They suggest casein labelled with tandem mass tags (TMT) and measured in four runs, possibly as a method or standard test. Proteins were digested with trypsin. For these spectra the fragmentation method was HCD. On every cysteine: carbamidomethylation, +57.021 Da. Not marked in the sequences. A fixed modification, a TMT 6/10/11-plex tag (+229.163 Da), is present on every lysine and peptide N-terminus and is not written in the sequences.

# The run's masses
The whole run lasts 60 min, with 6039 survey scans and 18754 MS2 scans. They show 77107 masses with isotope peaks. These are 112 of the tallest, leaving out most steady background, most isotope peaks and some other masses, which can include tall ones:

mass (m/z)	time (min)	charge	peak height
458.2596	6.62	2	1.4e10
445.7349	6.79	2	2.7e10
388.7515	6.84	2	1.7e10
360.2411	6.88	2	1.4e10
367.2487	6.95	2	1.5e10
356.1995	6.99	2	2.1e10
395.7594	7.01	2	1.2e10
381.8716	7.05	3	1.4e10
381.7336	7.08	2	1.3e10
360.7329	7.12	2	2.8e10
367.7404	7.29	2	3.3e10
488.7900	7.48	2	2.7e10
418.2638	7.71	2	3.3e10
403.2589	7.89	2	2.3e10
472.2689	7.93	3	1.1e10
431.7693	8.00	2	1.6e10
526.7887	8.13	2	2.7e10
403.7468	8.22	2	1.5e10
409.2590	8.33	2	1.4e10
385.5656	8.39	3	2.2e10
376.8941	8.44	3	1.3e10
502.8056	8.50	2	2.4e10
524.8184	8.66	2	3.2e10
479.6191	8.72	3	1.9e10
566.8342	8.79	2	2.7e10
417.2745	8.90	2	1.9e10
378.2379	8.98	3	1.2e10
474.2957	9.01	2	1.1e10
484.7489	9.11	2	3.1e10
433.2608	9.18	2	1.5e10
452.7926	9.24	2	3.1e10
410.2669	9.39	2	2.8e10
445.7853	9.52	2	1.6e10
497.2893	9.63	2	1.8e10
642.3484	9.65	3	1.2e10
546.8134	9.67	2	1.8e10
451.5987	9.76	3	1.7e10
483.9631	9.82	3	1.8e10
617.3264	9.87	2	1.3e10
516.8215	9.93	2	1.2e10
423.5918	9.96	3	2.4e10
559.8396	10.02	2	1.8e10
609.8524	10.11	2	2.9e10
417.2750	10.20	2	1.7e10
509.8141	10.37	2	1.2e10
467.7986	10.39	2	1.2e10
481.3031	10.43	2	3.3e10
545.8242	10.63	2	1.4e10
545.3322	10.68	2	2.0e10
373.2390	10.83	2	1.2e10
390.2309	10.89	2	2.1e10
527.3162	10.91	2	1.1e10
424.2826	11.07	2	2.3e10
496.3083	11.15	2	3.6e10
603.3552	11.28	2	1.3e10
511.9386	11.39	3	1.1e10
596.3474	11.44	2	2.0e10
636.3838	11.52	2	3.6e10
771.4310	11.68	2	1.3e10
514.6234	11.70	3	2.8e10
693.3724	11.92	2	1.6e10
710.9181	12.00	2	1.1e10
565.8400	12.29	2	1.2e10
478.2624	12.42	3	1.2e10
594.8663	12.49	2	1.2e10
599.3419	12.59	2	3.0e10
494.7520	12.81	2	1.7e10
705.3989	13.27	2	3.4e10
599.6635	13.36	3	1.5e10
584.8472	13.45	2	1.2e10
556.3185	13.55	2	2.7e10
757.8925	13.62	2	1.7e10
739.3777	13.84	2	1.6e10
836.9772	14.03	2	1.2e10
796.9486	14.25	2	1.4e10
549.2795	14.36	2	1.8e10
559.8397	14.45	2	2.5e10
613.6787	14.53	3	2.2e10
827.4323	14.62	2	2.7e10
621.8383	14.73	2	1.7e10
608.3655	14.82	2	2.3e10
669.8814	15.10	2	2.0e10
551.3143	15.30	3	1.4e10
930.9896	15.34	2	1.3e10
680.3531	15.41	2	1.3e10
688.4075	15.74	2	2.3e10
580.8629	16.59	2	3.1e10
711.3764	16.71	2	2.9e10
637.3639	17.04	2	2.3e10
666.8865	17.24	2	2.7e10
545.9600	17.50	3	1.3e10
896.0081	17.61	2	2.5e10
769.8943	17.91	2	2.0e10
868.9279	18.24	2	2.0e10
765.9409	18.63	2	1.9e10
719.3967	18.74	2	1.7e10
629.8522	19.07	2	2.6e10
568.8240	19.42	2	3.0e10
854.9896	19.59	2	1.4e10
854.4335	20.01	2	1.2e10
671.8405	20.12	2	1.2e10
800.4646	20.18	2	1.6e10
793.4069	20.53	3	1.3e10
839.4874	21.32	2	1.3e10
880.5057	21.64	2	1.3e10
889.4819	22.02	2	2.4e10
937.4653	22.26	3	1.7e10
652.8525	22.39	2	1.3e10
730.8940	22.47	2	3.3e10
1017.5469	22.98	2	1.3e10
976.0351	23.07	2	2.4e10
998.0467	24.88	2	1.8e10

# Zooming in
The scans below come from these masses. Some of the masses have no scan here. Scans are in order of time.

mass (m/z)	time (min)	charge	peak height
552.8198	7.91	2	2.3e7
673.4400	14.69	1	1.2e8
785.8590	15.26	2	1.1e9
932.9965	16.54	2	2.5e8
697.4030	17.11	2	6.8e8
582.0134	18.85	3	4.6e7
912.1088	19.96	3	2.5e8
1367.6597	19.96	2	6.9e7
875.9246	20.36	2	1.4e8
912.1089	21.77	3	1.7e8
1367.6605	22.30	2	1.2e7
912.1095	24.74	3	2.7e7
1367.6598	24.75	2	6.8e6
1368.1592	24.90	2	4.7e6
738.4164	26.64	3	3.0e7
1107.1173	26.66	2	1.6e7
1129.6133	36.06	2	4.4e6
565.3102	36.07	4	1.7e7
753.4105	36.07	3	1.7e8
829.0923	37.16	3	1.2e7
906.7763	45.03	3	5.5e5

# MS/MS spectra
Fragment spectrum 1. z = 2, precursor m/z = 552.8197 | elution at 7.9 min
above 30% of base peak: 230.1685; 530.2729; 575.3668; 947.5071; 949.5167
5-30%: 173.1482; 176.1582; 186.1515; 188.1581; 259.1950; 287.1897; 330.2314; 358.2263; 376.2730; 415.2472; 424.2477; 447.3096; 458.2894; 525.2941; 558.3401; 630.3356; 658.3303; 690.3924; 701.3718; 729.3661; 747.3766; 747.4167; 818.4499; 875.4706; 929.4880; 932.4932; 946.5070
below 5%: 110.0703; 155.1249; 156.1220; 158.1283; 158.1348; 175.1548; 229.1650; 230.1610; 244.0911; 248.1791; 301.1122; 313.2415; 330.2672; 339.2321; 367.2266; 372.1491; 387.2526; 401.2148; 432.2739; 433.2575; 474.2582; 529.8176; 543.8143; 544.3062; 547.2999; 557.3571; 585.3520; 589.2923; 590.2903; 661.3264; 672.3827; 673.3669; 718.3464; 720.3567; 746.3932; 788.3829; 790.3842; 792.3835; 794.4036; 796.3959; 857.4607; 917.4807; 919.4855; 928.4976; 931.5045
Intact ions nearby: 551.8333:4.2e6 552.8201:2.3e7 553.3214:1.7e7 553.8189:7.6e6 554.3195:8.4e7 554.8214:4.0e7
Best hit: GAGDQAK, probability 0.99
Peaks accounted for: {"230.1685": "intact tag", "244.0911": "int AGD", "259.1950": "a1", "287.1897": "b1", "301.1122": "int GDQ", "330.2314": "a2", "358.2263": "b2", "372.1491": "int AGDQ", "376.2730": "y1", "387.2526": "a3", "401.2148": "y6-NH3++", "415.2472": "b3", "447.3096": "y2", "530.2729": "b4", "543.8143": "parent-H2O++", "544.3062": "parent-NH3++", "557.3571": "y3-H2O", "558.3401": "y3-NH3", "575.3668": "y3", "630.3356": "a5", "658.3303": "b5", "672.3827": "y4-H2O", "673.3669": "y4-NH3", "690.3924": "y4", "701.3718": "a6", "729.3661": "b6", "747.4167": "y5", "818.4499": "y6"}

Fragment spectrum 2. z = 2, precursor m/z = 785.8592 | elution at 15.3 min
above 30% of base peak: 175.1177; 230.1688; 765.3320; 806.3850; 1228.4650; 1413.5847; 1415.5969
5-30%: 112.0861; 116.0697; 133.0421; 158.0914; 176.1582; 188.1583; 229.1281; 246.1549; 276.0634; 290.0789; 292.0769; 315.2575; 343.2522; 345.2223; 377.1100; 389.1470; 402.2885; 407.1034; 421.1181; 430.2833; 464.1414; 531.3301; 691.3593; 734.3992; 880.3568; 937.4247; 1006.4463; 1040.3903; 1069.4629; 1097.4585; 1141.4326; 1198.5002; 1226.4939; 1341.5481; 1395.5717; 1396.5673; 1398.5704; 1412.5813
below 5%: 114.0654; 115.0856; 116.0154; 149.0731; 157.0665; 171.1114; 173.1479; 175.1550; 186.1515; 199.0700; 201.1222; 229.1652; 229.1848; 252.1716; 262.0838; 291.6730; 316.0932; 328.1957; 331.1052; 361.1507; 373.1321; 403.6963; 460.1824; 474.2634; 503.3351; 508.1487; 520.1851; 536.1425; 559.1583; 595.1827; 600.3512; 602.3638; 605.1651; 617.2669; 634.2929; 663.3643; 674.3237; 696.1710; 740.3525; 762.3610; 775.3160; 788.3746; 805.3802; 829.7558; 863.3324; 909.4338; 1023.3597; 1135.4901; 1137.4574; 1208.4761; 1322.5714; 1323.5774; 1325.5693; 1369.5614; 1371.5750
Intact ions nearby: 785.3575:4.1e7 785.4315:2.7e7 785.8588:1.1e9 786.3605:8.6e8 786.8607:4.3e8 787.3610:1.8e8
Best hit: LSTCDMCEVAR, probability 0.99
Peaks accounted for: {"112.0861": "Imm-R-NH3", "133.0421": "Imm-C(cam)", "158.0914": "y1-NH3", "171.1114": "int VA", "175.1177": "y1", "229.1281": "y2-NH3", "230.1688": "intact tag", "246.1549": "y2", "262.0838": "int TC", "276.0634": "int CD", "290.0789": "int CE", "292.0769": "int MC", "315.2575": "a1", "328.1957": "y3-NH3", "343.2522": "b1", "345.2223": "y3", "377.1100": "int TCD", "389.1470": "int CEV", "402.2885": "a2", "407.1034": "int CDM", "421.1181": "int MCE", "430.2833": "b2", "460.1824": "int CEVA", "464.1414": "int STCD", "474.2634": "y4", "503.3351": "a3", "508.1487": "int TCDM", "520.1851": "int MCEV", "531.3301": "b3", "536.1425": "int DMCE", "617.2669": "y5-NH3", "634.2929": "y5", "663.3643": "a4", "691.3593": "b4", "765.3320": "y6", "788.3746": "b5-H2O", "806.3850": "b5", "863.3324": "y7-NH3", "880.3568": "y7", "909.4338": "a6", "937.4247": "b6", "1023.3597": "y8-NH3", "1040.3903": "y8", "1069.4629": "a7", "1097.4585": "b7", "1141.4326": "y9", "1198.5002": "a8", "1208.4761": "b8-H2O", "1226.4939": "b8", "1228.4650": "y10", "1325.5693": "b9"}

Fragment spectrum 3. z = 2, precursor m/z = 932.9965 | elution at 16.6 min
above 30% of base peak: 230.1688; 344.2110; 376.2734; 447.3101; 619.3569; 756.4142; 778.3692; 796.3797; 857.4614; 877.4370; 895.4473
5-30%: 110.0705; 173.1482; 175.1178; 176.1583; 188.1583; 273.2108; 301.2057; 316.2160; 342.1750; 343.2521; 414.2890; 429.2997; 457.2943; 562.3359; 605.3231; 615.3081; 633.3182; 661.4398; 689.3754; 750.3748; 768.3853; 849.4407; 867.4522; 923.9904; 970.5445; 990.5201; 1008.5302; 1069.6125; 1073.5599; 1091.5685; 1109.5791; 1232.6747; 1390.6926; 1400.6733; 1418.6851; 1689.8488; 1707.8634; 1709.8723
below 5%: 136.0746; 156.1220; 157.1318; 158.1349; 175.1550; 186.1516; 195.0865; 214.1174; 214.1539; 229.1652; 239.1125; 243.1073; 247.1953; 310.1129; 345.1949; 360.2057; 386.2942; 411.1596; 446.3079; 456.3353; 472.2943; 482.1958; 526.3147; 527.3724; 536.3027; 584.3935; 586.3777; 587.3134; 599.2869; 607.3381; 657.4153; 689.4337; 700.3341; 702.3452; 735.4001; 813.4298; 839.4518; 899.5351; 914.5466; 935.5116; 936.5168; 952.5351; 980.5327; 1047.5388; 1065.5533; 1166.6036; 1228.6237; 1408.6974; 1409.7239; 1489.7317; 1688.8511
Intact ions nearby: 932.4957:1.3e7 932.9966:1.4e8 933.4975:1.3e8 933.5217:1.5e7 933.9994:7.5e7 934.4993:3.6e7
Best hit: no peptide assigned

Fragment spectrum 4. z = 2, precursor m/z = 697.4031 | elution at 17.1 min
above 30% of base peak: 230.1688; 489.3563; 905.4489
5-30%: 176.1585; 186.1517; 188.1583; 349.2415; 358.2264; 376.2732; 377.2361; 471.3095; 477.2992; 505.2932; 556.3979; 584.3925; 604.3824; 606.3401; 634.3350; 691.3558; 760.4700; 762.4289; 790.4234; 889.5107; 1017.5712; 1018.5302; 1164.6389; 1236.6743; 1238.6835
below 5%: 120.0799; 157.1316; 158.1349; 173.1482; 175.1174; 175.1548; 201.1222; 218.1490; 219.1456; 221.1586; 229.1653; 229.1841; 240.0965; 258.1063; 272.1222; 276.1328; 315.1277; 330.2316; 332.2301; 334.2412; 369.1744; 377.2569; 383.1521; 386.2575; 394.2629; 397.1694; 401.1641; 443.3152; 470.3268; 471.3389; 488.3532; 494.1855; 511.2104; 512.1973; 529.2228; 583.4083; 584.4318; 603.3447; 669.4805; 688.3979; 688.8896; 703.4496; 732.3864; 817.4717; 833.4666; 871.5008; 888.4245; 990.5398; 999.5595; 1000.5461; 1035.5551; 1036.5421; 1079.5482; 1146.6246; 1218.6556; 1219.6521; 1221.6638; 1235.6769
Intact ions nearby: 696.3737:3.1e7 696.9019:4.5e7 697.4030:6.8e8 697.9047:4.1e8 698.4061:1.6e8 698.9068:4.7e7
Best hit: FQEGVDIK, probability 0.99
Peaks accounted for: {"120.0799": "Imm-F", "230.1688": "intact tag", "240.0965": "int QE-H2O", "258.1063": "int QE", "272.1222": "int GVD", "315.1277": "int QEG", "349.2415": "a1", "376.2732": "y1", "377.2361": "b1", "401.1641": "int EGVD", "477.2992": "a2", "489.3563": "y2", "505.2932": "b2", "604.3824": "y3", "606.3401": "a3", "634.3350": "b3", "688.3979": "parent-H2O++", "688.8896": "parent-NH3++", "691.3558": "b4", "703.4496": "y4", "760.4700": "y5", "762.4289": "a5", "790.4234": "b5", "871.5008": "y6-H2O", "888.4245": "b6-NH3", "889.5107": "y6", "905.4489": "b6", "990.5398": "a7", "999.5595": "y7-H2O", "1000.5461": "y7-NH3", "1017.5712": "y7", "1018.5302": "b7"}

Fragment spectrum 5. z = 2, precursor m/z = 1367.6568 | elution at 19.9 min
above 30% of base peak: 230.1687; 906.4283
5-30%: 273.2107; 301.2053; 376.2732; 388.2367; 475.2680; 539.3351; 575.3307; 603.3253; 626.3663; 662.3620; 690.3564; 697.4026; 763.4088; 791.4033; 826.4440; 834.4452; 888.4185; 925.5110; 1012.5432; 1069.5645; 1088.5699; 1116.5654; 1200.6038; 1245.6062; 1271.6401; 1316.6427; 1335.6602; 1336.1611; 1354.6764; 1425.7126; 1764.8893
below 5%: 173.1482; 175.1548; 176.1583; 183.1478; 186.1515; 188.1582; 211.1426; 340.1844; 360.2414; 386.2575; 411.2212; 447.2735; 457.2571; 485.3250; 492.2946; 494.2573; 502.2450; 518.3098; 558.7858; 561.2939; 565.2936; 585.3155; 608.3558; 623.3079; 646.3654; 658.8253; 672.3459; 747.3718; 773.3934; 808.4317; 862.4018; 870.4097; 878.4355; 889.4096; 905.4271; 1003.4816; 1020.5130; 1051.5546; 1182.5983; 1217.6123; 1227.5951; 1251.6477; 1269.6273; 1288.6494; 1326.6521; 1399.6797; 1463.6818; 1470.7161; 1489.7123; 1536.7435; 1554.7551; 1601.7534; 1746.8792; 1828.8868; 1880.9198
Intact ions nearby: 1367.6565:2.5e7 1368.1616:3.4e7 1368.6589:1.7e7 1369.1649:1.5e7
Best hit: ASSQSTDPLEAM(+15.99)AMGSVEASYK, probability 0.99
Peaks accounted for: {"183.1478": "int PL-CO", "211.1426": "int PL", "230.1687": "intact tag", "273.2107": "a1", "301.2053": "b1", "340.1844": "int PLE", "360.2414": "a2", "376.2732": "y1", "388.2367": "b2", "411.2212": "int PLEA", "447.2735": "a3", "457.2571": "b3-H2O", "475.2680": "b3", "539.3351": "y2", "575.3307": "a4", "585.3155": "b4-H2O", "603.3253": "b4", "608.3558": "y3-H2O", "626.3663": "y3", "662.3620": "a5", "672.3459": "b5-H2O", "690.3564": "b5", "697.4026": "y4", "763.4088": "a6", "773.3934": "b6-H2O", "791.4033": "b6", "808.4317": "y5-H2O", "826.4440": "y5", "878.4355": "a7", "888.4185": "b7-H2O", "889.4096": "b7-NH3", "906.4283": "b7", "925.5110": "y6", "1003.4816": "b8", "1012.5432": "y7", "1051.5546": "y8-H2O", "1069.5645": "y8", "1088.5699": "a9", "1116.5654": "b9", "1182.5983": "y9-H2O", "1200.6038": "y9", "1217.6123": "a10", "1227.5951": "b10-H2O", "1245.6062": "b10", "1271.6401": "y10", "1288.6494": "a11", "1316.6427": "b11", "1335.6602": "parent-CH4SO++", "1336.1611": "parent-CH4SO++ 13C", "1354.6764": "y11-CH4SO", "1399.6797": "b12-CH4SO", "1425.7126": "y12-CH4SO", "1463.6818": "b12", "1470.7161": "b13-CH4SO", "1489.7123": "y12", "1554.7551": "y13-CH4SO", "1601.7534": "b14-CH4SO", "1764.8893": "y15-CH4SO", "1828.8868": "y15"}

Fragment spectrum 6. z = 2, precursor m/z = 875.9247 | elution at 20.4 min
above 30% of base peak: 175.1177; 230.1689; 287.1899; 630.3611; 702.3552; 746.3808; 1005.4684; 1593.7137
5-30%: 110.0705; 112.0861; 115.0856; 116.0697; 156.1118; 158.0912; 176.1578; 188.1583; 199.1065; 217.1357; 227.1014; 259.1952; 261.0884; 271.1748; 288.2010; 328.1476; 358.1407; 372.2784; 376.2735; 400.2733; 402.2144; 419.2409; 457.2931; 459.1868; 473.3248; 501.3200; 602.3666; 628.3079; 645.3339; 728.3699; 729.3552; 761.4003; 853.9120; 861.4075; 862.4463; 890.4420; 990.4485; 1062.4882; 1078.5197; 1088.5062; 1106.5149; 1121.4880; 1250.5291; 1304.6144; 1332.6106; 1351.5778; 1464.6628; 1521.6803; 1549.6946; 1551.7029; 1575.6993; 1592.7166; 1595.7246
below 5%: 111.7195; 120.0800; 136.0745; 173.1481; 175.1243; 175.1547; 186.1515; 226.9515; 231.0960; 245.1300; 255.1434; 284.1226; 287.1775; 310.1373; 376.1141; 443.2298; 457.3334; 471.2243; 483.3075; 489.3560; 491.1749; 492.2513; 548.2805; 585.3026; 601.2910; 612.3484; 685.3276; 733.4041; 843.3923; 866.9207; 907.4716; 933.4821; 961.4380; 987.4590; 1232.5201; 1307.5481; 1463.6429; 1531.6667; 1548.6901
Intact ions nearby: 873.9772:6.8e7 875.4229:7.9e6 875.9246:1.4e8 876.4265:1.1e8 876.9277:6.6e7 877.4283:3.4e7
Best hit: GLTEMEDTPEMLR, probability 0.99
Peaks accounted for: {"112.0861": "Imm-R-NH3", "158.0912": "y1-NH3", "175.1177": "y1", "199.1065": "int TP", "217.1357": "int ML-CO", "227.1014": "int PE", "230.1689": "intact tag", "231.0960": "int TE", "245.1300": "int ML", "259.1952": "a1", "261.0884": "int EM", "271.1748": "y2-NH3", "287.1899": "b1", "288.2010": "y2", "310.1373": "int TPE-H2O", "328.1476": "int TPE", "358.1407": "int PEM", "372.2784": "a2", "376.1141": "int MED", "400.2733": "b2", "402.2144": "y3-NH3", "419.2409": "y3", "459.1868": "int TPEM", "471.2243": "int PEML", "473.3248": "a3", "483.3075": "b3-H2O", "491.1749": "int TEME", "501.3200": "b3", "548.2805": "y4", "602.3666": "a4", "612.3484": "b4-H2O", "628.3079": "y5-NH3", "630.3611": "b4", "645.3339": "y5", "728.3699": "y6-H2O", "729.3552": "y6-NH3", "733.4041": "a5", "746.3808": "y6", "761.4003": "b5", "843.3923": "y7-H2O", "861.4075": "y7", "862.4463": "a6", "866.9207": "parent-H2O++", "890.4420": "b6", "987.4590": "b7-H2O", "990.4485": "y8", "1005.4684": "b7", "1078.5197": "a8", "1088.5062": "b8-H2O", "1106.5149": "b8", "1121.4880": "y9", "1232.5201": "y10-H2O", "1250.5291": "y10", "1304.6144": "a10", "1332.6106": "b10", "1351.5778": "y11", "1463.6429": "b11", "1464.6628": "y12"}

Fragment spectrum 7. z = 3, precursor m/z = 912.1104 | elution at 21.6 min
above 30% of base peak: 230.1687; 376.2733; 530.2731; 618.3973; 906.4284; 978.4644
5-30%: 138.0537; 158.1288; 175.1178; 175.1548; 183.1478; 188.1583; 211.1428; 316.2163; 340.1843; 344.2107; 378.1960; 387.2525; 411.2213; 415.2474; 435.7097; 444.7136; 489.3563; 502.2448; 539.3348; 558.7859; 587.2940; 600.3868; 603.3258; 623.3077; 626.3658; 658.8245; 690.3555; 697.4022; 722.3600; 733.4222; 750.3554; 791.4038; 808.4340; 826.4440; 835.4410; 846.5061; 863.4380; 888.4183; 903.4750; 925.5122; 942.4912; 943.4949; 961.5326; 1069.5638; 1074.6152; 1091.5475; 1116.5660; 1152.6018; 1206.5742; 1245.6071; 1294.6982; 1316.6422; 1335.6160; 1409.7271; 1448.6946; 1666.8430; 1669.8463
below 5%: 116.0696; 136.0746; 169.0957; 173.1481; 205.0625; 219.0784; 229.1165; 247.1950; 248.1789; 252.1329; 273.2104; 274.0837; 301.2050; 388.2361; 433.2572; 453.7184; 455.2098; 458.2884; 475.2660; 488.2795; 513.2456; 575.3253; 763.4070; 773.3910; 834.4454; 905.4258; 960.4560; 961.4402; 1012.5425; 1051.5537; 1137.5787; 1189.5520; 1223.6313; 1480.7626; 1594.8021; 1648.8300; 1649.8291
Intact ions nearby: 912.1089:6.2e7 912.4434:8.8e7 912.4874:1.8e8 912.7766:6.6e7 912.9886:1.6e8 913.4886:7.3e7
The same neutral mass as scan 5, at another charge, but 2 min later. The peaks in common include that scan's y1, y2, y3, y4, y5, y6, y7 and y8.
Best hit: ASSQSTDPLEAM(+15.99)AMGSVEASYK, probability 0.50; or ASSQSTDPLEAMAM(+15.99)GSVEASYK, probability 0.50
Peaks accounted for (first sequence): {"136.0746": "Imm-Y", "230.1687": "intact tag", "273.2104": "a1", "301.2050": "b1", "340.1843": "int PLE", "376.2733": "y1", "388.2361": "b2", "411.2213": "int PLEA", "455.2098": "int DPLE", "475.2660": "b3", "539.3348": "y2", "603.3258": "b4", "626.3658": "y3", "690.3555": "b5", "697.4022": "y4", "763.4070": "a6", "773.3910": "b6-H2O", "791.4038": "b6", "808.4340": "y5-H2O", "826.4440": "y5", "888.4183": "b7-H2O", "906.4284": "b7", "925.5122": "y6", "1012.5425": "y7", "1051.5537": "y8-H2O", "1069.5638": "y8", "1116.5660": "b9", "1245.6071": "b10", "1316.6422": "b11"}

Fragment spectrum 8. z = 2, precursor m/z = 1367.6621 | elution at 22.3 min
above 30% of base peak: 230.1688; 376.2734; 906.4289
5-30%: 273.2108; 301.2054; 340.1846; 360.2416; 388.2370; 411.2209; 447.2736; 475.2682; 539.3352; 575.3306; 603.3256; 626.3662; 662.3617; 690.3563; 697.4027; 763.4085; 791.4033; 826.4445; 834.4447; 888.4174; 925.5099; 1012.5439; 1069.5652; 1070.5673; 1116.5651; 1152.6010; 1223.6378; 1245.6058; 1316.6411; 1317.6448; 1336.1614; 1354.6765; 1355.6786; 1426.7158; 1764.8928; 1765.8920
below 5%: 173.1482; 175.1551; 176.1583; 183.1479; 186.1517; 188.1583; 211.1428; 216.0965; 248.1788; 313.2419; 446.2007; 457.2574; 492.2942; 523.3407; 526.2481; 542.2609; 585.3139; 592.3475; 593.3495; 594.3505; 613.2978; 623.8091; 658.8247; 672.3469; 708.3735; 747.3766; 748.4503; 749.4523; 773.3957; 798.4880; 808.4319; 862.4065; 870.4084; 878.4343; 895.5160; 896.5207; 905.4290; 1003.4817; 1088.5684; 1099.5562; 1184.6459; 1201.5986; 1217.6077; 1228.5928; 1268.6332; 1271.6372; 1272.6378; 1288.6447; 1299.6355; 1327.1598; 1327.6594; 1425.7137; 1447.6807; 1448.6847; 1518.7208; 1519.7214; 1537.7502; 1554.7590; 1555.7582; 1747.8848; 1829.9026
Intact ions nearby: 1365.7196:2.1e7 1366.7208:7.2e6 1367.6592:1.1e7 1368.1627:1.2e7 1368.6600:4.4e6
The same precursor as scan 5, but 2 min later. A modification may sit on another residue here, which would move the fragments between the two sites. The peaks in common include that scan's y1, y2, y3, y4, y5, y6, y7 and y8.
Best hit: ASSQSTDPLEAMAM(+15.99)GSVEASYK, probability 0.80; or ASSQSTDPLEAM(+15.99)AMGSVEASYK, probability 0.20
Peaks accounted for (first sequence): {"183.1479": "int PL-CO", "211.1428": "int PL", "216.0965": "int SQ", "230.1688": "intact tag", "273.2108": "a1", "301.2054": "b1", "340.1846": "int PLE", "360.2416": "a2", "376.2734": "y1", "388.2370": "b2", "411.2209": "int PLEA", "447.2736": "a3", "457.2574": "b3-H2O", "475.2682": "b3", "539.3352": "y2", "542.2609": "int PLEAM", "575.3306": "a4", "585.3139": "b4-H2O", "603.3256": "b4", "613.2978": "int PLEAMA", "626.3662": "y3", "662.3617": "a5", "672.3469": "b5-H2O", "690.3563": "b5", "697.4027": "y4", "763.4085": "a6", "773.3957": "b6-H2O", "791.4033": "b6", "808.4319": "y5-H2O", "826.4445": "y5", "878.4343": "a7", "888.4174": "b7-H2O", "906.4289": "b7", "925.5099": "y6", "1003.4817": "b8", "1012.5439": "y7", "1069.5652": "y8", "1070.5673": "y8 13C", "1088.5684": "a9", "1116.5651": "b9", "1152.6010": "y9-CH4SO", "1217.6077": "a10", "1223.6378": "y10-CH4SO", "1245.6058": "b10", "1288.6447": "a11", "1316.6411": "b11", "1317.6448": "b11 13C", "1354.6765": "y11-CH4SO", "1355.6786": "y11-CH4SO 13C", "1425.7137": "y12-CH4SO", "1426.7158": "y12-CH4SO 13C", "1447.6807": "b12", "1448.6847": "b12 13C", "1518.7208": "b13", "1519.7214": "b13 13C", "1554.7590": "y13-CH4SO", "1555.7582": "y13-CH4SO 13C", "1764.8928": "y15-CH4SO"}

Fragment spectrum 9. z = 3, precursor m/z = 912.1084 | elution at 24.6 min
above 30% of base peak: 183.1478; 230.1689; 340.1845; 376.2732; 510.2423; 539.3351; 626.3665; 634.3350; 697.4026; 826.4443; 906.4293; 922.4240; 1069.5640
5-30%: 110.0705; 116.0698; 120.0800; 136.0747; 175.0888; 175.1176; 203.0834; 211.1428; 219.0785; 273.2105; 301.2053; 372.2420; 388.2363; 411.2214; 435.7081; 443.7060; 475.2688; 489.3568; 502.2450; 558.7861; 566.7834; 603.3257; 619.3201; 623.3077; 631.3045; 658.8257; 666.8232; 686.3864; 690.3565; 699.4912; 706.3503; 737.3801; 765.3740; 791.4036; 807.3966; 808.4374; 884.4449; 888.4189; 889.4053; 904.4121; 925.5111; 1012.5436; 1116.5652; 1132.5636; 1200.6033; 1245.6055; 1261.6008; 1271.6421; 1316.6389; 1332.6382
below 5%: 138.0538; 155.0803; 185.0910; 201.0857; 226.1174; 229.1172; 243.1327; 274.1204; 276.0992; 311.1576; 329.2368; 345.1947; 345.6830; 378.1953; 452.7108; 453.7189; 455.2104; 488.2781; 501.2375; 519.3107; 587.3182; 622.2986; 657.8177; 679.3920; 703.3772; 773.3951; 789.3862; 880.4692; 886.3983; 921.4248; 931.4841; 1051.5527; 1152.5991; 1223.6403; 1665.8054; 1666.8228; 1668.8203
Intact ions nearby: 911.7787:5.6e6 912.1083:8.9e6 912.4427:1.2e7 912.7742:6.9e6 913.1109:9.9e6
Same neutral mass as scan 5, in a different charge state, but 5 min later. The peaks in common include scan 5's y3, y4, y5, y6, y7, y8, y9 and y10.
Best hit: ASSQSTDPLEAM(+15.99)AMGSVEASYK, probability 0.99
Peaks accounted for: {"136.0747": "Imm-Y", "230.1689": "intact tag", "273.2105": "a1", "276.0992": "int MGS", "301.2053": "b1", "340.1845": "int PLE", "376.2732": "y1", "388.2363": "b2", "411.2214": "int PLEA", "455.2104": "int DPLE", "475.2688": "b3", "539.3351": "y2", "603.3257": "b4", "626.3665": "y3", "679.3920": "y4-H2O", "690.3565": "b5", "697.4026": "y4", "773.3951": "b6-H2O", "791.4036": "b6", "808.4374": "y5-H2O", "826.4443": "y5", "888.4189": "b7-H2O", "889.4053": "b7-NH3", "906.4293": "b7", "925.5111": "y6", "1012.5436": "y7", "1051.5527": "y8-H2O", "1069.5640": "y8", "1116.5652": "b9", "1200.6033": "y9", "1245.6055": "b10", "1271.6421": "y10", "1316.6389": "b11"}

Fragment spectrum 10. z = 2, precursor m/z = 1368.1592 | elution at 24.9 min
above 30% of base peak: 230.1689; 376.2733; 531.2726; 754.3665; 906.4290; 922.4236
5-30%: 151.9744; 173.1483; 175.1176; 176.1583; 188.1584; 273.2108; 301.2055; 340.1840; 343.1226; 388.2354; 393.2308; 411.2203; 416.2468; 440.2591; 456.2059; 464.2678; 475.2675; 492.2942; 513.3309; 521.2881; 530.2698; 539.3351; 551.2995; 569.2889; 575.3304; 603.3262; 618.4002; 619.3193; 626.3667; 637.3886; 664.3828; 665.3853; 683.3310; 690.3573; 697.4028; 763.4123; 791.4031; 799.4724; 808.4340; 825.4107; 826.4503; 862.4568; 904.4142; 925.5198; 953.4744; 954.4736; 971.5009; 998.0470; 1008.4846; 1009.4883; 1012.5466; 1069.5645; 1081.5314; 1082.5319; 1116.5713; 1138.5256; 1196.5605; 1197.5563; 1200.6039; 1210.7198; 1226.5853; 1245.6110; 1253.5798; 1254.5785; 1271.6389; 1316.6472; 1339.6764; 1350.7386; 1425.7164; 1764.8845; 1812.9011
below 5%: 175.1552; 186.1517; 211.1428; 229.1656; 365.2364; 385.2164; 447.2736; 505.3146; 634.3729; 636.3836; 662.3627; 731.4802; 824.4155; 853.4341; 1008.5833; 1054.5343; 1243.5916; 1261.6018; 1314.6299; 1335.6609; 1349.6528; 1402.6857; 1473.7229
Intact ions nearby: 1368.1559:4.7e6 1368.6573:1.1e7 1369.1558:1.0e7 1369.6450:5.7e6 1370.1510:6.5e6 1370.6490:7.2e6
Best hit: ASSQSTDP(+15.99)LEAMAMGSVEASYK via the M+1 peak, probability 0.55; or ASSQSTDPLEAM(+15.99)AMGSVEASYK via the M+1 peak, probability 0.45
Peaks accounted for (first sequence): {"230.1689": "intact tag", "273.2108": "a1", "301.2055": "b1", "376.2733": "y1", "388.2354": "b2", "447.2736": "a3", "475.2675": "b3", "539.3351": "y2", "575.3304": "a4", "603.3262": "b4", "626.3667": "y3", "662.3627": "a5", "690.3573": "b5", "697.4028": "y4", "763.4123": "a6", "791.4031": "b6", "808.4340": "y5-H2O", "826.4503": "y5", "906.4290": "b7", "925.5198": "y6", "1012.5466": "y7", "1069.5645": "y8", "1200.6039": "y9", "1243.5916": "b10-H2O", "1261.6018": "b10", "1271.6389": "y10", "1314.6299": "b11-H2O", "1402.6857": "y11", "1473.7229": "y12"}

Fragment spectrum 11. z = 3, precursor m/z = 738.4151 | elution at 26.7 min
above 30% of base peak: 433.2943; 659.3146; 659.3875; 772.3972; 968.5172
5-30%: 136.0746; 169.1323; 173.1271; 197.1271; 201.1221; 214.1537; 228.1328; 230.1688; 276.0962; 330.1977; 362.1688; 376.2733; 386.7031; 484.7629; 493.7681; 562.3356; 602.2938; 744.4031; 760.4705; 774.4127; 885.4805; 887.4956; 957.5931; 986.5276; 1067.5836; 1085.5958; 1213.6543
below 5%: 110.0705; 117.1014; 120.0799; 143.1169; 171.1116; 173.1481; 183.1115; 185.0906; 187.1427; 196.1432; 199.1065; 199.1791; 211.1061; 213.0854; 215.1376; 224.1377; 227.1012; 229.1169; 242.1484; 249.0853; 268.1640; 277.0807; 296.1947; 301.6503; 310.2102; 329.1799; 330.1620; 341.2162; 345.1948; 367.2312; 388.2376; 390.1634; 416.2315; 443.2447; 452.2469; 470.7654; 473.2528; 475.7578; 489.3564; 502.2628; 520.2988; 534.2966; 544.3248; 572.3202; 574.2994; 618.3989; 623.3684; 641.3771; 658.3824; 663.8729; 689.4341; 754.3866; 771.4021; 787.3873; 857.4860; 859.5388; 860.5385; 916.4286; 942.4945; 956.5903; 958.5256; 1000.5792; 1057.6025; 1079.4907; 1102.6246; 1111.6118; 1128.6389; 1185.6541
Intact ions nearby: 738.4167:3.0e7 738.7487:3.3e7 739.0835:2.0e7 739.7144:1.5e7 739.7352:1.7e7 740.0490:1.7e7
Best hit: DAGEGLLTVQILDPEGK, probability 0.99
Peaks accounted for: {"143.1169": "int GL-CO", "171.1116": "int GL", "173.1271": "int TV-CO", "183.1115": "int TV-H2O", "185.0906": "int DP-CO", "187.1427": "int LT-CO", "197.1271": "int LT-H2O", "199.1065": "int PE-CO", "201.1221": "int TV", "213.0854": "int DP", "214.1537": "int QI-CO", "215.1376": "int LT", "227.1012": "int PE", "228.1328": "int VQ", "229.1169": "int LD", "230.1688": "intact tag", "242.1484": "int QI", "329.1799": "int TVQ", "330.1977": "y4++", "341.2162": "int VQI", "345.1948": "b1", "376.2733": "y1", "388.2376": "a2", "416.2315": "b2", "433.2943": "y2", "473.2528": "b3", "544.3248": "y3-H2O", "562.3356": "y3", "574.2994": "a4", "602.2938": "b4", "641.3771": "y4-H2O", "659.3146": "b5", "659.3875": "y4", "744.4031": "a6", "754.3866": "b6-H2O", "772.3972": "b6", "774.4127": "y5", "857.4860": "a7", "885.4805": "b7", "887.4956": "y6", "968.5172": "b8-H2O", "986.5276": "b8", "1000.5792": "y7", "1057.6025": "a9", "1067.5836": "b9-H2O", "1085.5958": "b9", "1111.6118": "y8-NH3", "1128.6389": "y8", "1185.6541": "a10", "1213.6543": "b10"}

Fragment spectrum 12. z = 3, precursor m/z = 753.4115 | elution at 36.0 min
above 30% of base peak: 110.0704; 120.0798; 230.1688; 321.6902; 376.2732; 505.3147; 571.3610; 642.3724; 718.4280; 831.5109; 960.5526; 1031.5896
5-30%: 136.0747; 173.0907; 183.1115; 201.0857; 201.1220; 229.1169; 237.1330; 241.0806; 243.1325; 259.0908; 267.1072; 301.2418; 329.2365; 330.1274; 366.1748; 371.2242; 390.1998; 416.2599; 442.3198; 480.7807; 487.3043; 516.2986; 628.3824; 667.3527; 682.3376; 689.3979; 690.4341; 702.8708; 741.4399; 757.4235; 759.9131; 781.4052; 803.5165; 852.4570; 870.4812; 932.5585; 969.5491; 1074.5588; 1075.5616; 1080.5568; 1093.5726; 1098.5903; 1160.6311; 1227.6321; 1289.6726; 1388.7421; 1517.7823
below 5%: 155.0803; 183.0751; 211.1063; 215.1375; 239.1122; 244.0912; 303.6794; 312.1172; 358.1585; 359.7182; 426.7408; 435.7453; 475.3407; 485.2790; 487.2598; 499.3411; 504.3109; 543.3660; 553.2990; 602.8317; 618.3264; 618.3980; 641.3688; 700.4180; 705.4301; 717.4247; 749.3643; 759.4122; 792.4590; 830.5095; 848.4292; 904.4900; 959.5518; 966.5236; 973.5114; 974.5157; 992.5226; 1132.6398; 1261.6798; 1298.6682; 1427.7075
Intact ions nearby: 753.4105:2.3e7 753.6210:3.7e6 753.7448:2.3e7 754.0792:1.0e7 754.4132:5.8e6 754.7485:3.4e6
Best hit: VIEFLEAEEVEVHEK, probability 0.99
Peaks accounted for: {"110.0704": "Imm-H", "120.0798": "Imm-F", "173.0907": "int EA-CO", "183.0751": "int EA-H2O", "201.0857": "int EA", "201.1220": "int EV-CO", "211.1063": "int EV-H2O", "215.1375": "int IE-CO", "229.1169": "int EV", "230.1688": "intact tag", "237.1330": "int VH", "239.1122": "int HE-CO", "241.0806": "int EE-H2O", "243.1325": "int IE", "259.0908": "int EE", "267.1072": "int HE", "301.2418": "a1", "312.1172": "int EAE-H2O", "321.6902": "y3++", "329.2365": "b1", "330.1274": "int EAE", "358.1585": "int EEV", "366.1748": "int EVH", "371.2242": "y4++", "376.2732": "y1", "390.1998": "int IEF", "426.7408": "y5-H2O++", "435.7453": "y5++", "442.3198": "b2", "485.2790": "y6++", "487.3043": "y2-H2O", "505.3147": "y2", "543.3660": "a3", "571.3610": "b3", "642.3724": "y3", "690.4341": "a4", "700.4180": "b4-H2O", "718.4280": "b4", "741.4399": "y4", "803.5165": "a5", "831.5109": "b5", "870.4812": "y5", "932.5585": "a6", "960.5526": "b6", "969.5491": "y6", "1031.5896": "b7", "1098.5903": "y7", "1132.6398": "a8", "1160.6311": "b8", "1227.6321": "y8", "1261.6798": "a9", "1289.6726": "b9", "1298.6682": "y9", "1388.7421": "b10", "1427.7075": "y10", "1517.7823": "b11"}

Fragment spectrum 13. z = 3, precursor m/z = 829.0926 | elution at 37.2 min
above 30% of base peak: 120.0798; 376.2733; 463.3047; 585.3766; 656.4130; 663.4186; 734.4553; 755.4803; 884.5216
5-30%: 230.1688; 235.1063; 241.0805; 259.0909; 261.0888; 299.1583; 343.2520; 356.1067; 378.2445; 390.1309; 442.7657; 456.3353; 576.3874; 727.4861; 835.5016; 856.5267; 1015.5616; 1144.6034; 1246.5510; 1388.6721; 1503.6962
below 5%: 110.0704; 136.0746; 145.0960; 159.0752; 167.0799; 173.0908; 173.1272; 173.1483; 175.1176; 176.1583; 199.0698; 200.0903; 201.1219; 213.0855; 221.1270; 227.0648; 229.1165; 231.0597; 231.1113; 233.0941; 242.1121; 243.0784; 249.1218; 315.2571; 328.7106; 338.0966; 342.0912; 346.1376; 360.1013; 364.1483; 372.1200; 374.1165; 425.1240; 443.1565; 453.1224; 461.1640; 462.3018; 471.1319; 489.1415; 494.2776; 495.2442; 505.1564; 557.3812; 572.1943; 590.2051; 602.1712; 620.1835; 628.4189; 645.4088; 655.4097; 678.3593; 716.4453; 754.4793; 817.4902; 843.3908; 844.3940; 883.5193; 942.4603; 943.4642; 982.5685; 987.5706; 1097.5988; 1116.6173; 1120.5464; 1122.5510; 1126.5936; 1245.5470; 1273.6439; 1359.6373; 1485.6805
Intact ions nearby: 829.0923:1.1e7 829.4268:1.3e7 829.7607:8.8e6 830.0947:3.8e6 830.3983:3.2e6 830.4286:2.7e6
Best hit: LLEAVEMEEDDFTASLSK, probability 0.99
Peaks accounted for: {"120.0798": "Imm-F", "145.0960": "int TA-CO", "159.0752": "int AS", "173.0908": "int TA", "173.1272": "int SL-CO", "201.1219": "int SL", "221.1270": "int FT-CO", "229.1165": "int VE", "230.1688": "intact tag", "231.0597": "int DD", "231.1113": "int FT-H2O", "233.0941": "int EM-CO", "241.0805": "int EE-H2O", "243.0784": "int EM-H2O", "249.1218": "int FT", "259.0909": "int EE", "261.0888": "int EM", "315.2571": "a1", "342.0912": "int EDD-H2O", "343.2520": "b1", "346.1376": "int DFT-H2O", "356.1067": "int EED-H2O", "360.1013": "int EDD", "364.1483": "int DFT", "372.1200": "int EME-H2O", "374.1165": "int EED", "376.2733": "y1", "390.1309": "int EME", "456.3353": "b2", "463.3047": "y2", "489.1415": "int EEDD", "505.1564": "int MEED", "557.3812": "a3", "576.3874": "y3", "585.3766": "b3", "628.4189": "a4", "645.4088": "y4-H2O", "656.4130": "b4", "663.4186": "y4", "716.4453": "y5-H2O", "727.4861": "a5", "734.4553": "y5", "755.4803": "b5", "817.4902": "y6-H2O", "835.5016": "y6", "856.5267": "a6", "884.5216": "b6", "982.5685": "y7", "987.5706": "a7", "1015.5616": "b7", "1097.5988": "y8", "1126.5936": "b8-H2O", "1144.6034": "b8", "1273.6439": "b9", "1388.6721": "b10", "1485.6805": "b11-H2O", "1503.6962": "b11"}

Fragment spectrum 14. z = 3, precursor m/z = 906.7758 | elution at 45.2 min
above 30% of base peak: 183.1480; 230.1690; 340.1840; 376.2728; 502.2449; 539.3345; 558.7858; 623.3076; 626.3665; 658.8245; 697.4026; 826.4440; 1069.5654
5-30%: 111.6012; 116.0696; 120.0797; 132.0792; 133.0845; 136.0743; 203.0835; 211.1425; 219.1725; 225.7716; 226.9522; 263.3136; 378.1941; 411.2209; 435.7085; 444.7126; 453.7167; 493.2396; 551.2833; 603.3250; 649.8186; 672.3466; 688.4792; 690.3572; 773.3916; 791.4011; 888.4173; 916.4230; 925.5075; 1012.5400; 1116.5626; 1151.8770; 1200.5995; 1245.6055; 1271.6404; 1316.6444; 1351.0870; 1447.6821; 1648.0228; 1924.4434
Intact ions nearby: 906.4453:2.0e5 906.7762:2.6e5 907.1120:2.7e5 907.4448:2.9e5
Against scan 5, this peptide measures about 15.99 Da lighter. Shared peaks include that scan's y3, y4, y5, y6, y7, y8, y9 and y10. Moved by the same mass: that scan's b12 to 1447.6821.
Best hit: ASSQSTDPLEAMAMGSVEASYK, probability 0.99
Peaks accounted for: {"136.0743": "Imm-Y", "183.1480": "int PL-CO", "203.0835": "int AM", "211.1425": "int PL", "230.1690": "intact tag", "340.1840": "int PLE", "376.2728": "y1", "411.2209": "int PLEA", "539.3345": "y2", "603.3250": "b4", "626.3665": "y3", "672.3466": "b5-H2O", "690.3572": "b5", "697.4026": "y4", "773.3916": "b6-H2O", "791.4011": "b6", "826.4440": "y5", "888.4173": "b7-H2O", "925.5075": "y6", "1012.5400": "y7", "1069.5654": "y8", "1116.5626": "b9", "1200.5995": "y9", "1245.6055": "b10", "1271.6404": "y10", "1316.6444": "b11", "1447.6821": "b12"}

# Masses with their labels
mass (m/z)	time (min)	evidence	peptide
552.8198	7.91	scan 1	GAGDQAK
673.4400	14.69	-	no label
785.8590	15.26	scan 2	LSTCDMCEVAR
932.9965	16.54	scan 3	no label
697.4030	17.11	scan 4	FQEGVDIK
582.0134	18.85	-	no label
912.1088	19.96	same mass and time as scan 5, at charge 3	ASSQSTDPLEAM(+15.99)AMGSVEASYK
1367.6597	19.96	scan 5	ASSQSTDPLEAM(+15.99)AMGSVEASYK
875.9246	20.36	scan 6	GLTEMEDTPEMLR
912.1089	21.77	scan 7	ASSQSTDPLEAM(+15.99)AMGSVEASYK (site uncertain)
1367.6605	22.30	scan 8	ASSQSTDPLEAMAM(+15.99)GSVEASYK (site uncertain)
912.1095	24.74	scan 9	ASSQSTDPLEAM(+15.99)AMGSVEASYK
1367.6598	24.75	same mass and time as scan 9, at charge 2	ASSQSTDPLEAM(+15.99)AMGSVEASYK
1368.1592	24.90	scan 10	ASSQSTDP(+15.99)LEAMAMGSVEASYK via the M+1 peak (site uncertain)
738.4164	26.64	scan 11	DAGEGLLTVQILDPEGK
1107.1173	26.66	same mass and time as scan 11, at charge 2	DAGEGLLTVQILDPEGK
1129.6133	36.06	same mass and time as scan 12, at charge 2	VIEFLEAEEVEVHEK
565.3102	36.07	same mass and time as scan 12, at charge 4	VIEFLEAEEVEVHEK
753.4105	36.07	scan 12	VIEFLEAEEVEVHEK
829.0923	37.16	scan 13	LLEAVEMEEDDFTASLSK
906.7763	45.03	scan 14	ASSQSTDPLEAMAMGSVEASYK